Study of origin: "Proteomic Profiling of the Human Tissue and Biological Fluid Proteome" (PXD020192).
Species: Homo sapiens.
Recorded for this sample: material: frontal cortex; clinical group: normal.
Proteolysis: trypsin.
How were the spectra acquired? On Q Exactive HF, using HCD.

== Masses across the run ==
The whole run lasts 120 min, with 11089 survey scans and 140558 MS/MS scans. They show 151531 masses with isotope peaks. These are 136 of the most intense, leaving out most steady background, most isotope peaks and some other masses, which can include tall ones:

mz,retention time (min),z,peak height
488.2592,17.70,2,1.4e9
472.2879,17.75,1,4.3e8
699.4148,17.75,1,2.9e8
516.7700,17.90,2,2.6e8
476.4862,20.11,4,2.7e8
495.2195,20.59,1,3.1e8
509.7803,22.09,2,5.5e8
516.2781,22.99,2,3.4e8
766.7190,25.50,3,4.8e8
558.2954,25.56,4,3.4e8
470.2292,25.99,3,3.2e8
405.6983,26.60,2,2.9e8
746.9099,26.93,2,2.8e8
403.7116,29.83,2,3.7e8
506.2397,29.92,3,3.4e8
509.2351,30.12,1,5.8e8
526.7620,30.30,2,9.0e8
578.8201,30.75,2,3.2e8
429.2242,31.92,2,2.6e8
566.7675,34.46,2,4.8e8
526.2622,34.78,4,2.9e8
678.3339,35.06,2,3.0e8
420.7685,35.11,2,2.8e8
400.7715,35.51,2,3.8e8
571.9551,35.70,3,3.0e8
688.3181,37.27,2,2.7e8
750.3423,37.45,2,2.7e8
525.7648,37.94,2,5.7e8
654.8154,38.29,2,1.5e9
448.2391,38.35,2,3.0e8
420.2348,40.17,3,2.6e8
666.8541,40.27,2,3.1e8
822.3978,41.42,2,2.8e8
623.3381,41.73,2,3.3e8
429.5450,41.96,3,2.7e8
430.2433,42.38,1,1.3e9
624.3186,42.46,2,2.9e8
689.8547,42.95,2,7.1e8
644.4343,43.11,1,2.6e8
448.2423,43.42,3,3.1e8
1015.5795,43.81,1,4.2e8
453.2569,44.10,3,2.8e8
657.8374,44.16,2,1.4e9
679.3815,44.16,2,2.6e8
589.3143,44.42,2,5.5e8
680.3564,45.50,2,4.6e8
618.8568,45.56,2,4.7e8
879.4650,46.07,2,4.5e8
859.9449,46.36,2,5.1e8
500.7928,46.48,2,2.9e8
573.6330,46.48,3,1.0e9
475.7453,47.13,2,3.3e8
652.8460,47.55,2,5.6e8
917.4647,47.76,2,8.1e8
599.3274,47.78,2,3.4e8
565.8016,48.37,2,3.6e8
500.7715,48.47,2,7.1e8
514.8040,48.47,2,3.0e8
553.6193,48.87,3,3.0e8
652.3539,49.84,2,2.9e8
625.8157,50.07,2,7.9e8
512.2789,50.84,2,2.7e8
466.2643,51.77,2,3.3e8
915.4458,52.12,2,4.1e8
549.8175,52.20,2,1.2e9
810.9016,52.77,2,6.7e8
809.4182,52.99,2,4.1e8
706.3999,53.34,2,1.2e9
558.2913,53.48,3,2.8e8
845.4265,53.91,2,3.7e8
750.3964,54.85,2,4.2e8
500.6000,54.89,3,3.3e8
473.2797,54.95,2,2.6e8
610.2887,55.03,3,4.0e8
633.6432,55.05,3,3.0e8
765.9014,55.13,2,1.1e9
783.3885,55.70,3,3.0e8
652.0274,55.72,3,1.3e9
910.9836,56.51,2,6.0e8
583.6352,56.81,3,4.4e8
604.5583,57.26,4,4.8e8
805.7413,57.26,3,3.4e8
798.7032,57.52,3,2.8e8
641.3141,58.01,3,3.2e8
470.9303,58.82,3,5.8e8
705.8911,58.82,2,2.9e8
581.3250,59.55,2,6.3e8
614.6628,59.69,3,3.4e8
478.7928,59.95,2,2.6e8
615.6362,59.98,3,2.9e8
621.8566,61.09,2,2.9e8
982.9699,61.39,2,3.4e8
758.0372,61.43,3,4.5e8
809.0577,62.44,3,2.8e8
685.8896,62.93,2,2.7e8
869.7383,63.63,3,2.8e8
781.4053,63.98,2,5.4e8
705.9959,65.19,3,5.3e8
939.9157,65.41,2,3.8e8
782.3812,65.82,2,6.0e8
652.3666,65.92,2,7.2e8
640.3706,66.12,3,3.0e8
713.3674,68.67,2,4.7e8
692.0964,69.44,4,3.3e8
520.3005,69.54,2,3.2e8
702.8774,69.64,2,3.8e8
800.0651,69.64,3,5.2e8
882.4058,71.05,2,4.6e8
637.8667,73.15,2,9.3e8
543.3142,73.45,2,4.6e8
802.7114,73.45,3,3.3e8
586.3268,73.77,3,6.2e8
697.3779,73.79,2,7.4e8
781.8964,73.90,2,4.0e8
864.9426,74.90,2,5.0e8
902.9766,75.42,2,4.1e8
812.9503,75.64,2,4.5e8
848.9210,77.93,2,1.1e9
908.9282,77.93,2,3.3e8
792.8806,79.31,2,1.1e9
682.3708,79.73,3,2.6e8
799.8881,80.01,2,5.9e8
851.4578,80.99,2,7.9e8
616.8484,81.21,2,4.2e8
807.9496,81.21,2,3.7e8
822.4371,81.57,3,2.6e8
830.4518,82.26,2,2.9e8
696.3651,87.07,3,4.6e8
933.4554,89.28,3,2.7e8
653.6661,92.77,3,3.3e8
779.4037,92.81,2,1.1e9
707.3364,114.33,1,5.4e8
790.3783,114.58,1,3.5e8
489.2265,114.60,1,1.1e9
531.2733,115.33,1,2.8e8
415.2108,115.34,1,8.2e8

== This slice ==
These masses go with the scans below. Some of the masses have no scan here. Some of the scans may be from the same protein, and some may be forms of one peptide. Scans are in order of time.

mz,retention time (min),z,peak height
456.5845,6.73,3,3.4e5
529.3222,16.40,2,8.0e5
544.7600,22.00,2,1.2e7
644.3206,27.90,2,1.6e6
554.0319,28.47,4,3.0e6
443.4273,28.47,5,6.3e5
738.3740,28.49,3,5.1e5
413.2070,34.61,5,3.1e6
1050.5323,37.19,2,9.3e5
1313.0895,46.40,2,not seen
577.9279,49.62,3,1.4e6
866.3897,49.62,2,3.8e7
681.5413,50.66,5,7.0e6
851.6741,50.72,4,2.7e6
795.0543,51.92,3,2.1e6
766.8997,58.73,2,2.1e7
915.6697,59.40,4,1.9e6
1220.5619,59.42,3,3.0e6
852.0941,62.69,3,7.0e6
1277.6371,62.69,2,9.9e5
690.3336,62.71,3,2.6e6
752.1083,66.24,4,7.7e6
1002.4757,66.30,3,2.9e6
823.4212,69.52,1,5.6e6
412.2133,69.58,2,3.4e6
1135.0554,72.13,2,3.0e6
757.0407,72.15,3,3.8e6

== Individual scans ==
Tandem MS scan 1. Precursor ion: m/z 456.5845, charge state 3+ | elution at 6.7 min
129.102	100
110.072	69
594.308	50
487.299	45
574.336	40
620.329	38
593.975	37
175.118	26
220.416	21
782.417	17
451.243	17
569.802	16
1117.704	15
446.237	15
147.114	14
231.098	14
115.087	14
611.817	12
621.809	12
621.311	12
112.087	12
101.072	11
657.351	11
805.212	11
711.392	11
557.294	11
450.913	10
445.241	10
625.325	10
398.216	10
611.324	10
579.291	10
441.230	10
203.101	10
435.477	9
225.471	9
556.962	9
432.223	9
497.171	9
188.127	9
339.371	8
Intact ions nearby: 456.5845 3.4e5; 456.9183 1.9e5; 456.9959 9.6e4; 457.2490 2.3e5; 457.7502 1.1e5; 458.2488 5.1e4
Annotated peaks:
  147.114 y1 +K
  487.299 y4 +PSR
  574.336 y5 +S
  711.392 y6 +H
  782.417 y7 +A
  569.802 y10++ +EVQ
  620.329 y11++ +T
  657.351 b6
  441.230 b8++ +HS
  611.324 b11++ +PSR
  129.102 y1-H2O
  557.294 y5-NH3
  611.817 y11-NH3++
  432.223 b8-H2O++
  450.913 parent-NH3+++
  203.101 int. TE-CO
  231.098 int. TE
  101.072 imm Q
  110.072 imm H
  112.087 imm R-NH3
  451.243 parent-NH3+++ iso1
Candidate peptides:
  KTEVQAHSPSRK 0.99

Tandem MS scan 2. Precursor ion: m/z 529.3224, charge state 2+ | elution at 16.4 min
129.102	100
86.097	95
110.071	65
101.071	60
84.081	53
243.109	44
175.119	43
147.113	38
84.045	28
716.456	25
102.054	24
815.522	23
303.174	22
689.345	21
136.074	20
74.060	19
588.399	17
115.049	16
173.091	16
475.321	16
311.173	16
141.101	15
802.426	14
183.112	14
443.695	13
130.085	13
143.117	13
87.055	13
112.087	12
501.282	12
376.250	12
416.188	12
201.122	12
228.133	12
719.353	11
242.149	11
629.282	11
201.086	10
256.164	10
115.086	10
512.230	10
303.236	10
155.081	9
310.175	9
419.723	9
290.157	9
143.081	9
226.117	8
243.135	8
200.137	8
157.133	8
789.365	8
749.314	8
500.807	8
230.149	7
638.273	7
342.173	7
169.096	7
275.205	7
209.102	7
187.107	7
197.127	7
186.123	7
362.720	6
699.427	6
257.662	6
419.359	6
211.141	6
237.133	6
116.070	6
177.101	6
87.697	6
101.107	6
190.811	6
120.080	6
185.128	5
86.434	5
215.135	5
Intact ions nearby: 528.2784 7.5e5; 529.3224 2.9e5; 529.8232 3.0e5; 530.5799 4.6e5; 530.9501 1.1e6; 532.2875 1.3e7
Annotated peaks:
  147.113 y1 +K
  275.205 y2 +K
  376.250 y3 +T
  475.321 y4 +V
  588.399 y5 +I
  716.456 y6 +Q
  815.522 y7 +V
  500.807 y9++ +GQ
  115.049 b2 +GG
  243.109 b3 +Q
  342.173 b4 +V
  129.102 y1-H2O
  130.085 y1-NH3
  699.427 y6-NH3
  87.055 a2
  74.060 imm T
  84.045 imm Q-NH3
  84.081 imm K-NH3
  86.097 imm L/I
  101.071 imm Q
  101.107 imm K
Candidate peptides:
  GGQVQIVTKK 0.99

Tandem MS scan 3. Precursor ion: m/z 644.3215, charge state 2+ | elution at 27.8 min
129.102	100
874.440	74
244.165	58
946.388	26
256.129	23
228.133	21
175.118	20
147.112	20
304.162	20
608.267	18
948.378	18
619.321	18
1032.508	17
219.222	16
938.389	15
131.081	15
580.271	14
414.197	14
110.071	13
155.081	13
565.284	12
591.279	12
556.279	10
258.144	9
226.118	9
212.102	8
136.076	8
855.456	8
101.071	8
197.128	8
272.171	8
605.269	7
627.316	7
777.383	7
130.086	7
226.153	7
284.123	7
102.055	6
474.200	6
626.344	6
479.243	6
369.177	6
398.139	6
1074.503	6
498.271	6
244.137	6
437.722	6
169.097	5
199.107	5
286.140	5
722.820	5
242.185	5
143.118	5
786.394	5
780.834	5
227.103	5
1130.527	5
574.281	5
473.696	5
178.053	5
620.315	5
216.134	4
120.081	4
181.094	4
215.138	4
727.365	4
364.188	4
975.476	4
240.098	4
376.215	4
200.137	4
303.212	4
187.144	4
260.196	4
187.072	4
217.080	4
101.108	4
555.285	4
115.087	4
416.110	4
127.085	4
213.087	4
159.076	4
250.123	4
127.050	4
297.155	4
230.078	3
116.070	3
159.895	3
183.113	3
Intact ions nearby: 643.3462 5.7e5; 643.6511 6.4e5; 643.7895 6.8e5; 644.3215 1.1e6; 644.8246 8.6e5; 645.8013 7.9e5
Annotated peaks:
  175.118 y1 +R
  272.171 y2 +P
  619.321 y5 +PSY
  777.383 y7 +GT
  874.440 y8 +P
  437.722 y8++
  975.476 y9 +T
  1032.508 y10 +G
  565.284 y11++ +P
  159.076 b1 +(cam)-T
  256.129 b2 +P
  414.197 b4 +GT
  479.243 y9-H2O++
  556.279 y11-H2O++
  131.081 a1
  228.133 a2
  286.140 int. TPS
  136.076 imm Y
Candidate peptides:
  (cam)-TPGTPGTPSYPR 0.85

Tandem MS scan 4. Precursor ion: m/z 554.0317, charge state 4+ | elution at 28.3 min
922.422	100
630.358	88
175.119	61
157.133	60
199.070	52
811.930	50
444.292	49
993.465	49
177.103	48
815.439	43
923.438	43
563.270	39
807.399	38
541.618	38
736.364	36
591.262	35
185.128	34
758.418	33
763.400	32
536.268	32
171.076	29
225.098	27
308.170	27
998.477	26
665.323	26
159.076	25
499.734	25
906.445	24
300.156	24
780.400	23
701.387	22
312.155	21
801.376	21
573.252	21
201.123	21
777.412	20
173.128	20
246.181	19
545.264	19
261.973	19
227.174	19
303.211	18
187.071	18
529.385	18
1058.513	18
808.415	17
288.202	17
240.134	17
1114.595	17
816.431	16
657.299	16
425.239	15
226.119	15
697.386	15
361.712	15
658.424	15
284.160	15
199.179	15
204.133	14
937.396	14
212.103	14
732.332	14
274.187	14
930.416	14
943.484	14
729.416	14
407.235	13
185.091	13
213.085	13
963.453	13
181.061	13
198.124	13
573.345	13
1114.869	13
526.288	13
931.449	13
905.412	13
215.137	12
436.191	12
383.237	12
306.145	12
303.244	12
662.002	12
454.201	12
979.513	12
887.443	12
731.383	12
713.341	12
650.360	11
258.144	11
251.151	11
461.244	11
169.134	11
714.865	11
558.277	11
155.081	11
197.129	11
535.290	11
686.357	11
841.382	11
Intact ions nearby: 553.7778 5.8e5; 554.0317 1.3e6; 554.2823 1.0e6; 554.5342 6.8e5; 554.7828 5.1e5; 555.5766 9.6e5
Annotated peaks:
  175.119 y1 +R
  274.187 y2 +V
  444.292 y4 +GL
  573.345 y5 +E
  630.358 y6 +G
  701.387 y7 +A
  758.418 y8 +G
  815.439 y9 +G
  943.484 y10 +Q
  1058.513 y11 +D
  650.360 y13++ +IK
  714.865 y14++ +E
  763.400 y15++ +P
  811.930 y16++ +P
  541.618 y16+++
  662.002 y19+++ +HSH
  536.268 y21++++ +SA
  159.076 b2 +AS
  454.201 b5 +AHS
  591.262 b6 +H
  212.103 b3-H2O
  436.191 b5-H2O
  573.252 b6-H2O
  905.412 b19-NH3++
  563.270 a6
  300.156 int. EGL
Candidate peptides:
  ASAHSHPPEIKDQGGAGEGLVR 0.99

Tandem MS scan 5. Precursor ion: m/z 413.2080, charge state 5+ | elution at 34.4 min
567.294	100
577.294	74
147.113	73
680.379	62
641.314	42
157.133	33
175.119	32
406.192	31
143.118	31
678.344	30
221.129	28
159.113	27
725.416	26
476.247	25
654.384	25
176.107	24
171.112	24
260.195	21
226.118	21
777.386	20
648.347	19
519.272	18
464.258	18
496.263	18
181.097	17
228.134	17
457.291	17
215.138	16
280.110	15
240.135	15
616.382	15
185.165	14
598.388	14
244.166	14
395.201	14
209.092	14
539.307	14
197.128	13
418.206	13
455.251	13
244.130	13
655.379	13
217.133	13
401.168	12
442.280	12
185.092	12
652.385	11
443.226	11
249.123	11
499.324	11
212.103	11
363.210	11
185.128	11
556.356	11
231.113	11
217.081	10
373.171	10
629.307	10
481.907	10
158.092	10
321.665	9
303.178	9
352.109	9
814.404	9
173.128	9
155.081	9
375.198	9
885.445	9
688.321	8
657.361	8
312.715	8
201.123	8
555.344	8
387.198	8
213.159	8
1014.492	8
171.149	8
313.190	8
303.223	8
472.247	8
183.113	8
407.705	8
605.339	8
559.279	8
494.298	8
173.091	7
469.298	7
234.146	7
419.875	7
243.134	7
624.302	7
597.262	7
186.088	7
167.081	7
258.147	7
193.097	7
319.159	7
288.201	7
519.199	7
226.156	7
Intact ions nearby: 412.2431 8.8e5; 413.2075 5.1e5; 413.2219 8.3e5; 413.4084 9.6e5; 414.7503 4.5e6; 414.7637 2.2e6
Annotated peaks:
  147.113 y1 +K
  319.159 y3 +GD
  406.192 y4 +S
  519.272 y5 +I
  814.404 y8 +SAH
  407.705 y8++
  885.445 y9 +A
  443.226 y9++
  1014.492 y10 +E
  629.307 y12++ +DK
  419.875 y12+++
  481.907 y14+++ +SV
  472.247 b4
  244.130 y2-H2O
  688.321 b6-H2O
Candidate peptides:
  VKDEFSVDKEASAHISGDK 0.90

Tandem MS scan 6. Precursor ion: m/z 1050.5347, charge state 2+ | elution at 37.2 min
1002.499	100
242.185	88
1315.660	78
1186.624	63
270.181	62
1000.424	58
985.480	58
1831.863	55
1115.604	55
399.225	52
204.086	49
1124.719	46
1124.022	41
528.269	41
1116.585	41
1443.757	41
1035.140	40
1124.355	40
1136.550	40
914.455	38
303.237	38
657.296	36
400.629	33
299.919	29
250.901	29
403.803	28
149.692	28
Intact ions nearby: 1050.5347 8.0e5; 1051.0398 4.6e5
Annotated peaks:
  1002.499 y8
  1186.624 y10 +AI
  1315.660 y11 +E
  1443.757 y12 +K
  270.181 b2 +(cam)-VL
  399.225 b3 +E
  528.269 b4 +E
  914.455 b7 +EKE
  985.480 b8 +A
  242.185 a2
Candidate peptides:
  (cam)-VLEEEKEAINQETVQQR 0.65

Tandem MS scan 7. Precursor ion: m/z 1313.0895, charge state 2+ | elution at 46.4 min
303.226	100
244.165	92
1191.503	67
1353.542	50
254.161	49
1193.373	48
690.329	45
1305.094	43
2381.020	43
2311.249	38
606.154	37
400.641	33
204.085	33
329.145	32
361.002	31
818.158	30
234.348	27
Annotated peaks:
  244.165 y2 +PK
  254.161 b2 +RP
  690.329 b6
  2381.020 b21
  329.145 int. EAQ
Candidate peptides:
  RPSPHDEEEFEVEEAAEAQAEPK picked at isotope +1 0.60

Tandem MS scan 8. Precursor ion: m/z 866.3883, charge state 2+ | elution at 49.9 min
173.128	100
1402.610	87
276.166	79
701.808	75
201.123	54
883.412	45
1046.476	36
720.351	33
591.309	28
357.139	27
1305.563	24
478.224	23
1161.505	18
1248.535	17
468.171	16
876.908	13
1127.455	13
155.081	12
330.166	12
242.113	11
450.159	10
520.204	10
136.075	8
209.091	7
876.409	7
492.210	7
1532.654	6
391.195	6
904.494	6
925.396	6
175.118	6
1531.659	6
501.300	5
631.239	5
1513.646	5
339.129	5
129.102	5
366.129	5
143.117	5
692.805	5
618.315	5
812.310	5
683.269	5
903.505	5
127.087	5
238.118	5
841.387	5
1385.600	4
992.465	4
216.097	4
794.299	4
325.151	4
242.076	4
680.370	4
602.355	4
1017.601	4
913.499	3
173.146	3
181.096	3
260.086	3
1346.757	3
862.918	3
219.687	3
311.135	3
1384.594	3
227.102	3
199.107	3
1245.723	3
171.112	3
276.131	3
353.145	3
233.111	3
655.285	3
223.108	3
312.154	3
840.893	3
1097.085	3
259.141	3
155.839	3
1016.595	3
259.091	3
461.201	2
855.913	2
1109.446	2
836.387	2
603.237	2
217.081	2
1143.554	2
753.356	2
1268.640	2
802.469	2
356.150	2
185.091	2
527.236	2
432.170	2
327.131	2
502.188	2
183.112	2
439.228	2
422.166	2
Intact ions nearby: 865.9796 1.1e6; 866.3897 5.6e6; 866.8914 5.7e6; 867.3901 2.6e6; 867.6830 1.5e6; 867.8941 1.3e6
Annotated peaks:
  175.118 y1 +R
  276.166 y2 +T
  391.195 y3 +D
  478.224 y4 +S
  591.309 y5 +L
  720.351 y6 +E
  883.412 y7 +Y
  1046.476 y8 +Y
  1161.505 y9 +D
  1248.535 y10 +S
  1305.563 y11 +G
  1402.610 y12 +P
  701.808 y12++
  1531.659 y13 +E
  201.123 b2 +SI
  330.166 b3 +E
  259.141 y2-NH3
  461.201 y4-NH3
  1384.594 y12-H2O
  692.805 y12-H2O++
  1513.646 y13-H2O
  183.112 b2-H2O
  312.154 b3-H2O
  173.128 a2
  127.087 int. PG-CO
  155.081 int. PG
  199.107 int. EP-CO
  209.091 int. EP-H2O
  217.081 int. DT
  227.102 int. EP
  242.076 int. GSD-H2O
  242.113 int. PGS
  260.086 int. GSD
  327.131 int. YY
  357.139 int. PGSD
  366.129 int. SDY
  520.204 int. PGSDY
  683.269 int. PGSDYY
  136.075 imm Y
  1385.600 y12-H2O iso1
  1532.654 y13 iso1
Candidate peptides:
  SIEPGSDYYELSDTR 0.99

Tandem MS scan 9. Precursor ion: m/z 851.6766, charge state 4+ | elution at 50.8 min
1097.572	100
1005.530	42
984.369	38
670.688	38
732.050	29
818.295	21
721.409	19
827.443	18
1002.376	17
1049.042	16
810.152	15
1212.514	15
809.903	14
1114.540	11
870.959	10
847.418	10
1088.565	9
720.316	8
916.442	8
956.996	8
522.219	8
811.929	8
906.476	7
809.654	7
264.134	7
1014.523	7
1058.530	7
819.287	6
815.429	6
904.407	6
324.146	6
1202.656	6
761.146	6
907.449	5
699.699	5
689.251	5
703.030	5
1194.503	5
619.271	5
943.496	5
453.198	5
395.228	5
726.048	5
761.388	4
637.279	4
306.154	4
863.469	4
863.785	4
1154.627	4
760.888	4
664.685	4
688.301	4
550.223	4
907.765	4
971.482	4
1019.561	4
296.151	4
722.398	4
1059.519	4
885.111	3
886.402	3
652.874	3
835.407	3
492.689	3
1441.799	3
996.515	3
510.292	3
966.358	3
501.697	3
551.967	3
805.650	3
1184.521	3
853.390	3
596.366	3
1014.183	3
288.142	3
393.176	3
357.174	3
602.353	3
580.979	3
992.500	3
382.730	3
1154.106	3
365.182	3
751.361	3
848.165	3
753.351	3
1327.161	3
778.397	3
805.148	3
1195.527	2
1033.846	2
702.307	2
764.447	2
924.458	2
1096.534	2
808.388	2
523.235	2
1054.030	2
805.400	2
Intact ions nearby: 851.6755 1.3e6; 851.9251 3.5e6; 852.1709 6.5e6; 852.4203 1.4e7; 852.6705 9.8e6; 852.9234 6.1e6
Compared with scan 4, the neutral mass is about 1190.58 Da heavier. Recurring here: scan 4's y9, y10, y11 and y16++.
Annotated peaks:
  815.429 y9
  943.496 y10 +Q
  1058.530 y11 +D
  811.929 y16++
  992.500 y19++ +HSH
  1327.161 y26++
  885.111 y26+++
  971.482 y29+++ +TSA
  809.654 y31++++ +HW
  306.154 b3 +APH
  751.361 b7
  288.142 b3-H2O
  847.418 parent-NH3++++
  809.903 y31++++ iso1
  810.152 y31++++ iso2
Candidate peptides:
  APHWTSAPLTEASAHSHPPEIKDQGGAGEGLVR 0.90

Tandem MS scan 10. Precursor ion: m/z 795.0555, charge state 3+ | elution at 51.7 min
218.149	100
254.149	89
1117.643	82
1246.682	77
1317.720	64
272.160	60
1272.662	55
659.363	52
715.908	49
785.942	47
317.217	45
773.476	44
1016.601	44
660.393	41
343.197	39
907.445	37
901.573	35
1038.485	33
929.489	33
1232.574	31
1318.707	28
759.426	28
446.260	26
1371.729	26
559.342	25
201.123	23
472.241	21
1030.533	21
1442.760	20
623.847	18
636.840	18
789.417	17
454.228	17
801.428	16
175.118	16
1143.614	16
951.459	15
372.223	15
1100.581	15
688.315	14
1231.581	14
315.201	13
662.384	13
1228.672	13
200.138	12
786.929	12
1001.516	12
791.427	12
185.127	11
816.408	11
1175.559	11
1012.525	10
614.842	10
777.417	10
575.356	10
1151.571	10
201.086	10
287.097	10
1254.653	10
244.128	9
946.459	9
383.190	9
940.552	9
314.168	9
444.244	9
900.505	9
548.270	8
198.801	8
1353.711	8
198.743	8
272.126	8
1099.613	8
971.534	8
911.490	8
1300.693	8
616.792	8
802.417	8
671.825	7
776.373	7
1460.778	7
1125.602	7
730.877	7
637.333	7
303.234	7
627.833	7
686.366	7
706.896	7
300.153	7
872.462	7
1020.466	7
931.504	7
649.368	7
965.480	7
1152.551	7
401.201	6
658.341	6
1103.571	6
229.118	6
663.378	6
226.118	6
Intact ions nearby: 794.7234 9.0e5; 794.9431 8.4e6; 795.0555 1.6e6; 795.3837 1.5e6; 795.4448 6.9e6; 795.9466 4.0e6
Annotated peaks:
  218.149 y2 +AK
  575.356 y5 +PFL
  662.384 y6 +S
  791.427 y7 +E
  951.459 y8 +C(cam)
  1038.485 y9 +S
  1151.571 y10 +I
  1231.581 b12
  200.138 y2-H2O
  201.123 y2-NH3
  1020.466 y9-H2O
Candidate peptides:
  VKATGEESTQAEISC(cam)ESPFLAK picked at isotope +1 0.90

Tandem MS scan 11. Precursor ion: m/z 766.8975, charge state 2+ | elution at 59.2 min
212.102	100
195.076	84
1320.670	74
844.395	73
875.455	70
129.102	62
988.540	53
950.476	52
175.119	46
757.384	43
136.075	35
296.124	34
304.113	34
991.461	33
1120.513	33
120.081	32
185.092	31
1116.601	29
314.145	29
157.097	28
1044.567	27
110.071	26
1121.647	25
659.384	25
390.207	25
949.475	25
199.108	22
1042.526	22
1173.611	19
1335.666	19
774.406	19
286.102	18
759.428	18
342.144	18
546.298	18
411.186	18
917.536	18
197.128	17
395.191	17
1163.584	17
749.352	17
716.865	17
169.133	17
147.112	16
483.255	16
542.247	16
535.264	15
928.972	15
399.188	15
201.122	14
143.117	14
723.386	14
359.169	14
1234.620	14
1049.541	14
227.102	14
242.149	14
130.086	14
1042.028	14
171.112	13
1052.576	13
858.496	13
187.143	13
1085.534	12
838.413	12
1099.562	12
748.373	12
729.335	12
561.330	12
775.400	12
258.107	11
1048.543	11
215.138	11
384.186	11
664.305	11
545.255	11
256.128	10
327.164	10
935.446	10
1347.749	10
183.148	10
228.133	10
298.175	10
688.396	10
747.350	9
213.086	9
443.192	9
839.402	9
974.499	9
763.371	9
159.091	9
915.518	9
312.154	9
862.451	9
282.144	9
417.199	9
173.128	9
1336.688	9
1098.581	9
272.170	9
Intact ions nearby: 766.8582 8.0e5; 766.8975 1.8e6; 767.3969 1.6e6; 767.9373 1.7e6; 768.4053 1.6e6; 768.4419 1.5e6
Annotated peaks:
  175.119 y1 +R
  390.207 y4 +SGA
  546.298 y6 +GV
  659.384 y7 +L
  774.406 y8 +D
  875.455 y9 +T
  988.540 y10 +I
  1116.601 y11 +Q
  723.386 y14++ +DTL
  304.113 b3 +SDT
  417.199 b4 +L
  545.255 b5 +Q
  757.384 y8-NH3
  1098.581 y11-H2O
  1099.562 y11-NH3
  286.102 b3-H2O
  399.188 b4-H2O
Candidate peptides:
  SDTLQITDLGVSGAR 0.99

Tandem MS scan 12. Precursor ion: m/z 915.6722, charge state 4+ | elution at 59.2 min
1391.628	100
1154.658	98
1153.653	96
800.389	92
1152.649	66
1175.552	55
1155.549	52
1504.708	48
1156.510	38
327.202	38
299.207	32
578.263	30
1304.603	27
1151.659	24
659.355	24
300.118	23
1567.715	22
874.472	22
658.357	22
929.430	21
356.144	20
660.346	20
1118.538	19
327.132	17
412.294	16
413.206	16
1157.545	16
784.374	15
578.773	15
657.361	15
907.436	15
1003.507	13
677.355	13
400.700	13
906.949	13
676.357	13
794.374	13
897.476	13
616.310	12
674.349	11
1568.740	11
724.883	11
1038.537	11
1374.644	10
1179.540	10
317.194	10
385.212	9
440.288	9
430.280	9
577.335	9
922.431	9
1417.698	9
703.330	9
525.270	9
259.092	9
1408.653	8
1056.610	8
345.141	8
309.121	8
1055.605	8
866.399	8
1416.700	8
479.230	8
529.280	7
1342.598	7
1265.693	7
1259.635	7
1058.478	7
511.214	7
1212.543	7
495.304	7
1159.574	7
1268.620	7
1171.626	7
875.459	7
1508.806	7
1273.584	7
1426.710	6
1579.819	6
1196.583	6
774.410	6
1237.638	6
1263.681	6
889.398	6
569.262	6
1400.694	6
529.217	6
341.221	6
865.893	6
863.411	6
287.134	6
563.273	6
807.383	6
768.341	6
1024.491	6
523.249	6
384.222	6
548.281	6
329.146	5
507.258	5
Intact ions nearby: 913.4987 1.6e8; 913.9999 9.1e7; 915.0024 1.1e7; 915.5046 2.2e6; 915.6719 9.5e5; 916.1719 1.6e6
Annotated peaks:
  529.280 y4
  616.310 y5 +S
  703.330 y6 +S
  800.389 y7 +P
  400.700 y7++
  929.430 y8 +E
  1058.478 y9 +E
  1155.549 y10 +P
  578.263 y10++
  1268.620 y11 +L
  1567.715 y14 +PSD
  784.374 y14++
  865.893 y15++ +Y
  345.141 b3 +ESQ
  529.217 b5 +PS
  794.374 b8 +PPA
  922.431 b9 +Q
  1179.540 b12 +EAG
  1342.598 b13 +Y
  287.134 y2-NH3
  569.262 y10-H2O++
  327.132 b3-H2O
  511.214 b5-H2O
  300.118 int. PSD
  329.146 int. AQE
  356.144 int. PEE
  413.206 int. PSDL
  523.249 int. PPAQE
  866.399 y15++ iso1
Candidate peptides:
  ESQPSPPAQEAGYSTLAQSYPSDLPEEPSSPQER 0.90

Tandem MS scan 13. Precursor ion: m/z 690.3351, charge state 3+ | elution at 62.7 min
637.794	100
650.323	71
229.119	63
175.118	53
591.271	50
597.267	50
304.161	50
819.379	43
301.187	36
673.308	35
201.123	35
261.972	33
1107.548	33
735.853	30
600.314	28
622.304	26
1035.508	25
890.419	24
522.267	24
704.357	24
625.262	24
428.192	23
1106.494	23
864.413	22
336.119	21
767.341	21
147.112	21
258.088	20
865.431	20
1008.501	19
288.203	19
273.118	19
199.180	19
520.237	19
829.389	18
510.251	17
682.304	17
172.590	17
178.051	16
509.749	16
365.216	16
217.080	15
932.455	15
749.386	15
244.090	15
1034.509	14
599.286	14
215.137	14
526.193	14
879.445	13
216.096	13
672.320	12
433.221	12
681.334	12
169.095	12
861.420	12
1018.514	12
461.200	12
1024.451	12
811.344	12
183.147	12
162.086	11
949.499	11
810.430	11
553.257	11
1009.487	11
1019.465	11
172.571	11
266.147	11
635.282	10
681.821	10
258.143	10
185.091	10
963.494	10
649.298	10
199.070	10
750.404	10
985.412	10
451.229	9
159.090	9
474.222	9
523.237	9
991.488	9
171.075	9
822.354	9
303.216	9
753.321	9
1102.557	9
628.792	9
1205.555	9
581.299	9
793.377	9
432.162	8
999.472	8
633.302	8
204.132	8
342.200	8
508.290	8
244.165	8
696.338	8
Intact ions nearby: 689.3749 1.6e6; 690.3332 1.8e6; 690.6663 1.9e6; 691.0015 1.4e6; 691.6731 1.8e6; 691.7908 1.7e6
Annotated peaks:
  175.118 y1 +R
  304.161 y2 +E
  520.237 y4 +TD
  591.271 y5 +A
  704.357 y6 +L
  819.379 y7 +D
  890.419 y8 +A
  1019.465 y9 +E
  1106.494 y10 +S
  1205.555 y11 +V
  735.853 y14++ +PPA
  229.119 b2 +VE
  342.200 b3 +I
  599.286 b5 +PC(cam)
  696.338 b6 +P
  793.377 b7 +P
  864.413 b8 +A
  963.494 b9 +V
  201.123 a2
  258.143 int. AVS
  266.147 int. PPA
  365.216 int. PPAV
  622.304 int. PC(cam)PPAV
Candidate peptides:
  VEIPC(cam)PPAVSEADLATDER 0.99

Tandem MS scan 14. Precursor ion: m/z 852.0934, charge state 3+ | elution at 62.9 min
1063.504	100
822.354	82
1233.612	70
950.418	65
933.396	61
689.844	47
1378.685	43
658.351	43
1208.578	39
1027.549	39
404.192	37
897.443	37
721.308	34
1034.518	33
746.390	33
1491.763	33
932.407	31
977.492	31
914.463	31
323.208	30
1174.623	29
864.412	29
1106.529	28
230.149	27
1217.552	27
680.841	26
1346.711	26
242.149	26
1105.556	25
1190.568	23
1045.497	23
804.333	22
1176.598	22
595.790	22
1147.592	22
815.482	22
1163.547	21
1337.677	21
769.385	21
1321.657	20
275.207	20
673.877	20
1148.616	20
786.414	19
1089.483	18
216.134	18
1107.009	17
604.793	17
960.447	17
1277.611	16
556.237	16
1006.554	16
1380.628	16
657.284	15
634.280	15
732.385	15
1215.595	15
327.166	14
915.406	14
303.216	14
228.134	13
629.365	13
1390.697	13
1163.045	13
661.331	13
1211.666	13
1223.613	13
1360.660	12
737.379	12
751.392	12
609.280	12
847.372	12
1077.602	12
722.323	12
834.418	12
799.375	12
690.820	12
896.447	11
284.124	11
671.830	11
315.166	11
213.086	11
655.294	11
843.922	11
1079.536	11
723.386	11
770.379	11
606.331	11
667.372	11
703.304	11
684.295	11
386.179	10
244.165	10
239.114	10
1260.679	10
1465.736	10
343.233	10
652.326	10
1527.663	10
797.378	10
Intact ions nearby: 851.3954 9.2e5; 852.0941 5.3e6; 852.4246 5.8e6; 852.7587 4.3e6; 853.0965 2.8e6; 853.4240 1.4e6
Annotated peaks:
  404.192 y3 +HTF
  634.280 y5 +TE
  721.308 y6 +S
  822.354 y7 +T
  950.418 y8 +Q
  1063.504 y9 +I
  1176.598 y10 +I
  1233.612 y11 +G
  1346.711 y12 +I
  1105.556 y20++
  667.372 b6
  1079.536 b10
  1208.578 b11 +E
  604.793 b11++
  1321.657 b12 +I
  661.331 b12++
  1378.685 b13 +G
  689.844 b13++
  1491.763 b14 +I
  746.390 b14++
  386.179 y3-H2O
  703.304 y6-H2O
  932.407 y8-H2O
  933.396 y8-NH3
  1045.497 y9-H2O
  1215.595 y11-H2O
  327.166 b3-H2O
  1190.568 b11-H2O
  595.790 b11-H2O++
  652.326 b12-H2O++
  1360.660 b13-H2O
  680.841 b13-H2O++
  737.379 b14-H2O++
  216.134 int. SK
  239.114 int. HT
  242.149 int. IQ
  284.124 int. PAD
  323.208 int. KPP
  655.294 int. PADEEI
Candidate peptides:
  ESKPPKPADEEIGIIQTSTEHTF 0.99

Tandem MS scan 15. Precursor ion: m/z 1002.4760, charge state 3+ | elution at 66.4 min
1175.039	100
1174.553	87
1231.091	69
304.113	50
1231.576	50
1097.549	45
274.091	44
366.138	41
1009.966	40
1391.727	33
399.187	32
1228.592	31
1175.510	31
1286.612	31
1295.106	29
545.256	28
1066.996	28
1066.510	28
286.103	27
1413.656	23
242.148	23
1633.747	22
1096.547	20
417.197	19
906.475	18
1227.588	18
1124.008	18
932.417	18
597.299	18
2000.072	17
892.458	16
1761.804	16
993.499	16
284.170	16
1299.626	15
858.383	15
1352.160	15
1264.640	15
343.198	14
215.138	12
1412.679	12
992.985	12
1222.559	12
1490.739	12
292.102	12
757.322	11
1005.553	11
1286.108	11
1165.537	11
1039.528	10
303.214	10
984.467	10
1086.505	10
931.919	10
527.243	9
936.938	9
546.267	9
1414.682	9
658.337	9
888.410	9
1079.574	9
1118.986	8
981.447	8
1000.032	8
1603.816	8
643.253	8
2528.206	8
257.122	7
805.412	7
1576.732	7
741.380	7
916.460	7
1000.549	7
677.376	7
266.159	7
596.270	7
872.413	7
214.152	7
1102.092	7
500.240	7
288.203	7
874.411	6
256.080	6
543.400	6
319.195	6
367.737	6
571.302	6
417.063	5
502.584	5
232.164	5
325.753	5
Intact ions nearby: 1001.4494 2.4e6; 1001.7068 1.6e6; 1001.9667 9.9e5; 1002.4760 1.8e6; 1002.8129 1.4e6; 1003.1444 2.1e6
Against scan 11, this peptide measures about 1472.63 Da heavier. Recurring here: scan 11's b3, b4 and b5.
Annotated peaks:
  284.170 y2 +HK
  500.240 y4 +SE
  597.299 y5 +P
  757.322 y6 +C(cam)
  858.383 y7 +T
  1086.505 y9 +VE
  888.410 y15++
  931.919 y16++ +S
  981.447 y17++ +V
  1009.966 y18++ +G
  1066.510 y19++ +L
  1124.008 y20++ +D
  1174.553 y21++ +T
  1231.091 y22++ +I
  1295.106 y23++ +Q
  304.113 b3 +SDT
  417.197 b4 +L
  545.256 b5 +Q
  658.337 b6 +I
  874.411 b8 +TD
  266.159 y2-H2O
  1165.537 y21-H2O++
  1222.559 y22-NH3++
  1286.108 y23-H2O++
  1286.612 y23-NH3++
  286.103 b3-H2O
  399.187 b4-H2O
  527.243 b5-H2O
  741.380 b7-H2O
  343.198 int. TLQ
  932.417 y16++ iso1
Candidate peptides:
  SDTLQITDLGVSGAREEFVETC(cam)PSEHK 0.99

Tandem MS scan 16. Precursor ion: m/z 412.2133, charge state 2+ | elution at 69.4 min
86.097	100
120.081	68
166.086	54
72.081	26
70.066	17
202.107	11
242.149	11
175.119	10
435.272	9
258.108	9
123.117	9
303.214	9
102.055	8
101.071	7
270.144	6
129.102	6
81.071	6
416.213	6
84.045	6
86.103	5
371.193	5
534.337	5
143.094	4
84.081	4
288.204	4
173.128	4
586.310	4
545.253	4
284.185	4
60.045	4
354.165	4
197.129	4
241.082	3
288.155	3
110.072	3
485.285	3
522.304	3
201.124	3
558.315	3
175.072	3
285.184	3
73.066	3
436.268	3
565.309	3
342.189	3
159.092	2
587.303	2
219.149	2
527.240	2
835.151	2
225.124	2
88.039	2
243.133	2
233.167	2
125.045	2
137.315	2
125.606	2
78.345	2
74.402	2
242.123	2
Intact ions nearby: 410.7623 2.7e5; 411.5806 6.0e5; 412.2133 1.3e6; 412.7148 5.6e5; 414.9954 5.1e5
Annotated peaks:
  166.086 y1 +F
  175.072 b2 +SS
  288.155 b3 +I
  416.213 b4 +Q
  545.253 b5 +E
  270.144 b3-H2O
  527.240 b5-H2O
  60.045 a1
  173.128 int. SI-CO
  201.124 int. SI
  225.124 int. EL-H2O
  242.149 int. IQ
  243.133 int. EL
  258.108 int. QE
  371.193 int. IQE
  84.045 imm E-H2O
  86.097 imm L/I
  101.071 imm Q
  102.055 imm E
  120.081 imm F
Candidate peptides:
  SSIQELF 0.90

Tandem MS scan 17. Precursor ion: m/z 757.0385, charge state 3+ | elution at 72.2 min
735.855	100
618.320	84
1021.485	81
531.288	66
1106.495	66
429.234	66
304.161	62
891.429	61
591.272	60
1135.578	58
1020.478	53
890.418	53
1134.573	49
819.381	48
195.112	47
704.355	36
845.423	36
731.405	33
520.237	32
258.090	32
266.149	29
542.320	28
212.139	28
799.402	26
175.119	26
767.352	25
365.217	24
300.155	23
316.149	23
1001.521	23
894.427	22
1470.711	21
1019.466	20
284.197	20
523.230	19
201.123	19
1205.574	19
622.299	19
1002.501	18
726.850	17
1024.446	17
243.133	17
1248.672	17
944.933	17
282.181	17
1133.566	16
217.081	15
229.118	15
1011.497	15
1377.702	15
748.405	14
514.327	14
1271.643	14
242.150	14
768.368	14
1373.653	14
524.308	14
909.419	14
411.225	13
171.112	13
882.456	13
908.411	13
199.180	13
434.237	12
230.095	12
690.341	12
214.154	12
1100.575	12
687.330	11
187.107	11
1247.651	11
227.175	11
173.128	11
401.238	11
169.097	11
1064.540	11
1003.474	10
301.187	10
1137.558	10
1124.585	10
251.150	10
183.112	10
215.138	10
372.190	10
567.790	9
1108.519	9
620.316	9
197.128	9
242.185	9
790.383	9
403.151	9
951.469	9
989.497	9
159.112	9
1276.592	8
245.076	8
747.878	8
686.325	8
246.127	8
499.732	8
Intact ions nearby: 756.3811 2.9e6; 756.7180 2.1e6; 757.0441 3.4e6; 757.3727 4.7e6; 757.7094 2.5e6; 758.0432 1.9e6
Relative to scan 13, this peptide measures about 200.11 Da heavier. Recurring here: scan 13's y5, y6, y7, y8, y9, y10, y11 and y14++. Moved by the same mass: that scan's b2 to 429.234 (b4 here), b3 to 542.320 (b5 here), b5 to 799.402 (b7 here), b8 to 1064.540 (b10 here).
Annotated peaks:
  175.119 y1 +R
  304.161 y2 +E
  520.237 y4 +TD
  591.272 y5 +A
  704.355 y6 +L
  819.381 y7 +D
  890.418 y8 +A
  1019.466 y9 +E
  1106.495 y10 +S
  1205.574 y11 +V
  1276.592 y12 +A
  1373.653 y13 +P
  687.330 y13++
  1470.711 y14 +P
  735.855 y14++
  201.123 b2 +LS
  429.234 b4 +VE
  542.320 b5 +I
  799.402 b7 +PC(cam)
  1064.540 b10 +PPA
  726.850 y14-H2O++
  183.112 b2-H2O
  282.181 b3-H2O
  411.225 b4-H2O
  524.308 b5-H2O
  173.128 a2
  401.238 a4
  266.149 int. PPA
  300.155 int. ADL
  316.149 int. SVE
  365.217 int. PPAV
  523.230 int. PC(cam)PPA
  622.299 int. PC(cam)PPAV
Candidate peptides:
  LSVEIPC(cam)PPAVSEADLATDER 0.99
Further peaks fit a co-eluting peptide: IIGVHQEDELLEC(cam)LSPATSR [z=3] - b2 227.175, b3 284.197, y4 434.237, y5 531.288, y6 618.320, y7 731.405, y8 891.429, y9 1020.478, y10 1133.566, b10 1134.573

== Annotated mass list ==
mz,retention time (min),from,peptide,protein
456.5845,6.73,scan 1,KTEVQAHSPSRK,MAP2
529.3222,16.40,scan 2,GGQVQIVTKK,MAP2
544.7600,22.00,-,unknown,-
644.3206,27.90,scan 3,(cam)-TPGTPGTPSYPR,MAP2
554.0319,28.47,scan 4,ASAHSHPPEIKDQGGAGEGLVR,MAP2
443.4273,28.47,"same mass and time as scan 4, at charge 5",ASAHSHPPEIKDQGGAGEGLVR,MAP2
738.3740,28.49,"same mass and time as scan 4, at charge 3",ASAHSHPPEIKDQGGAGEGLVR,MAP2
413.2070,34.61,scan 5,VKDEFSVDKEASAHISGDK,MAP2
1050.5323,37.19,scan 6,(cam)-VLEEEKEAINQETVQQR (uncertain),"MAP2, if the peptide is right"
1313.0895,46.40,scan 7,RPSPHDEEEFEVEEAAEAQAEPK picked at isotope +1 (uncertain),"MAP2, if the peptide is right"
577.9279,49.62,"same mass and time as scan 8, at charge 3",SIEPGSDYYELSDTR,MAP2
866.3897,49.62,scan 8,SIEPGSDYYELSDTR,MAP2
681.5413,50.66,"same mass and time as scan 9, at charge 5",APHWTSAPLTEASAHSHPPEIKDQGGAGEGLVR,MAP2
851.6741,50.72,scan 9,APHWTSAPLTEASAHSHPPEIKDQGGAGEGLVR,MAP2
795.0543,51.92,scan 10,VKATGEESTQAEISC(cam)ESPFLAK picked at isotope +1,MAP2
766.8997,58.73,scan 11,SDTLQITDLGVSGAR,MAP2
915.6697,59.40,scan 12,ESQPSPPAQEAGYSTLAQSYPSDLPEEPSSPQER,MAP2
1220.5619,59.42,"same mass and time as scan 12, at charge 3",ESQPSPPAQEAGYSTLAQSYPSDLPEEPSSPQER,MAP2
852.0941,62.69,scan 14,ESKPPKPADEEIGIIQTSTEHTF,MAP2
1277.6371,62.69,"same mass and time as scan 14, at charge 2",ESKPPKPADEEIGIIQTSTEHTF,MAP2
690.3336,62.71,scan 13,VEIPC(cam)PPAVSEADLATDER,MAP2
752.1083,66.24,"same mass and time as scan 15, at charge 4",SDTLQITDLGVSGAREEFVETC(cam)PSEHK,MAP2
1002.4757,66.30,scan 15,SDTLQITDLGVSGAREEFVETC(cam)PSEHK,MAP2
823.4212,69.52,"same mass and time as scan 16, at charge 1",SSIQELF,MAP2 (or a close relative)
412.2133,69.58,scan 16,SSIQELF,MAP2 (or a close relative)
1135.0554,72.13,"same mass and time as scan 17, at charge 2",LSVEIPC(cam)PPAVSEADLATDER,MAP2
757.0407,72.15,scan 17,LSVEIPC(cam)PPAVSEADLATDER,MAP2

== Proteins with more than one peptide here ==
- Scans 1, 2, 3, 4, 5, 8, 9, 10, 11, 12, 13, 14, 15, 16 and 17: 15 peptides of Microtubule-associated protein 2 (MAP2, P11137). These scans cover residues 11-43, 459-481, 531-537, 585-599, 625-658, 772-793, 925-943, 1169-1189, 1252-1278, 1473-1484, 1613-1624 and 1689-1698 of its 1827 residues. 1 of the peptides could also come from a close relative. Scans 6 and 7 may belong here too.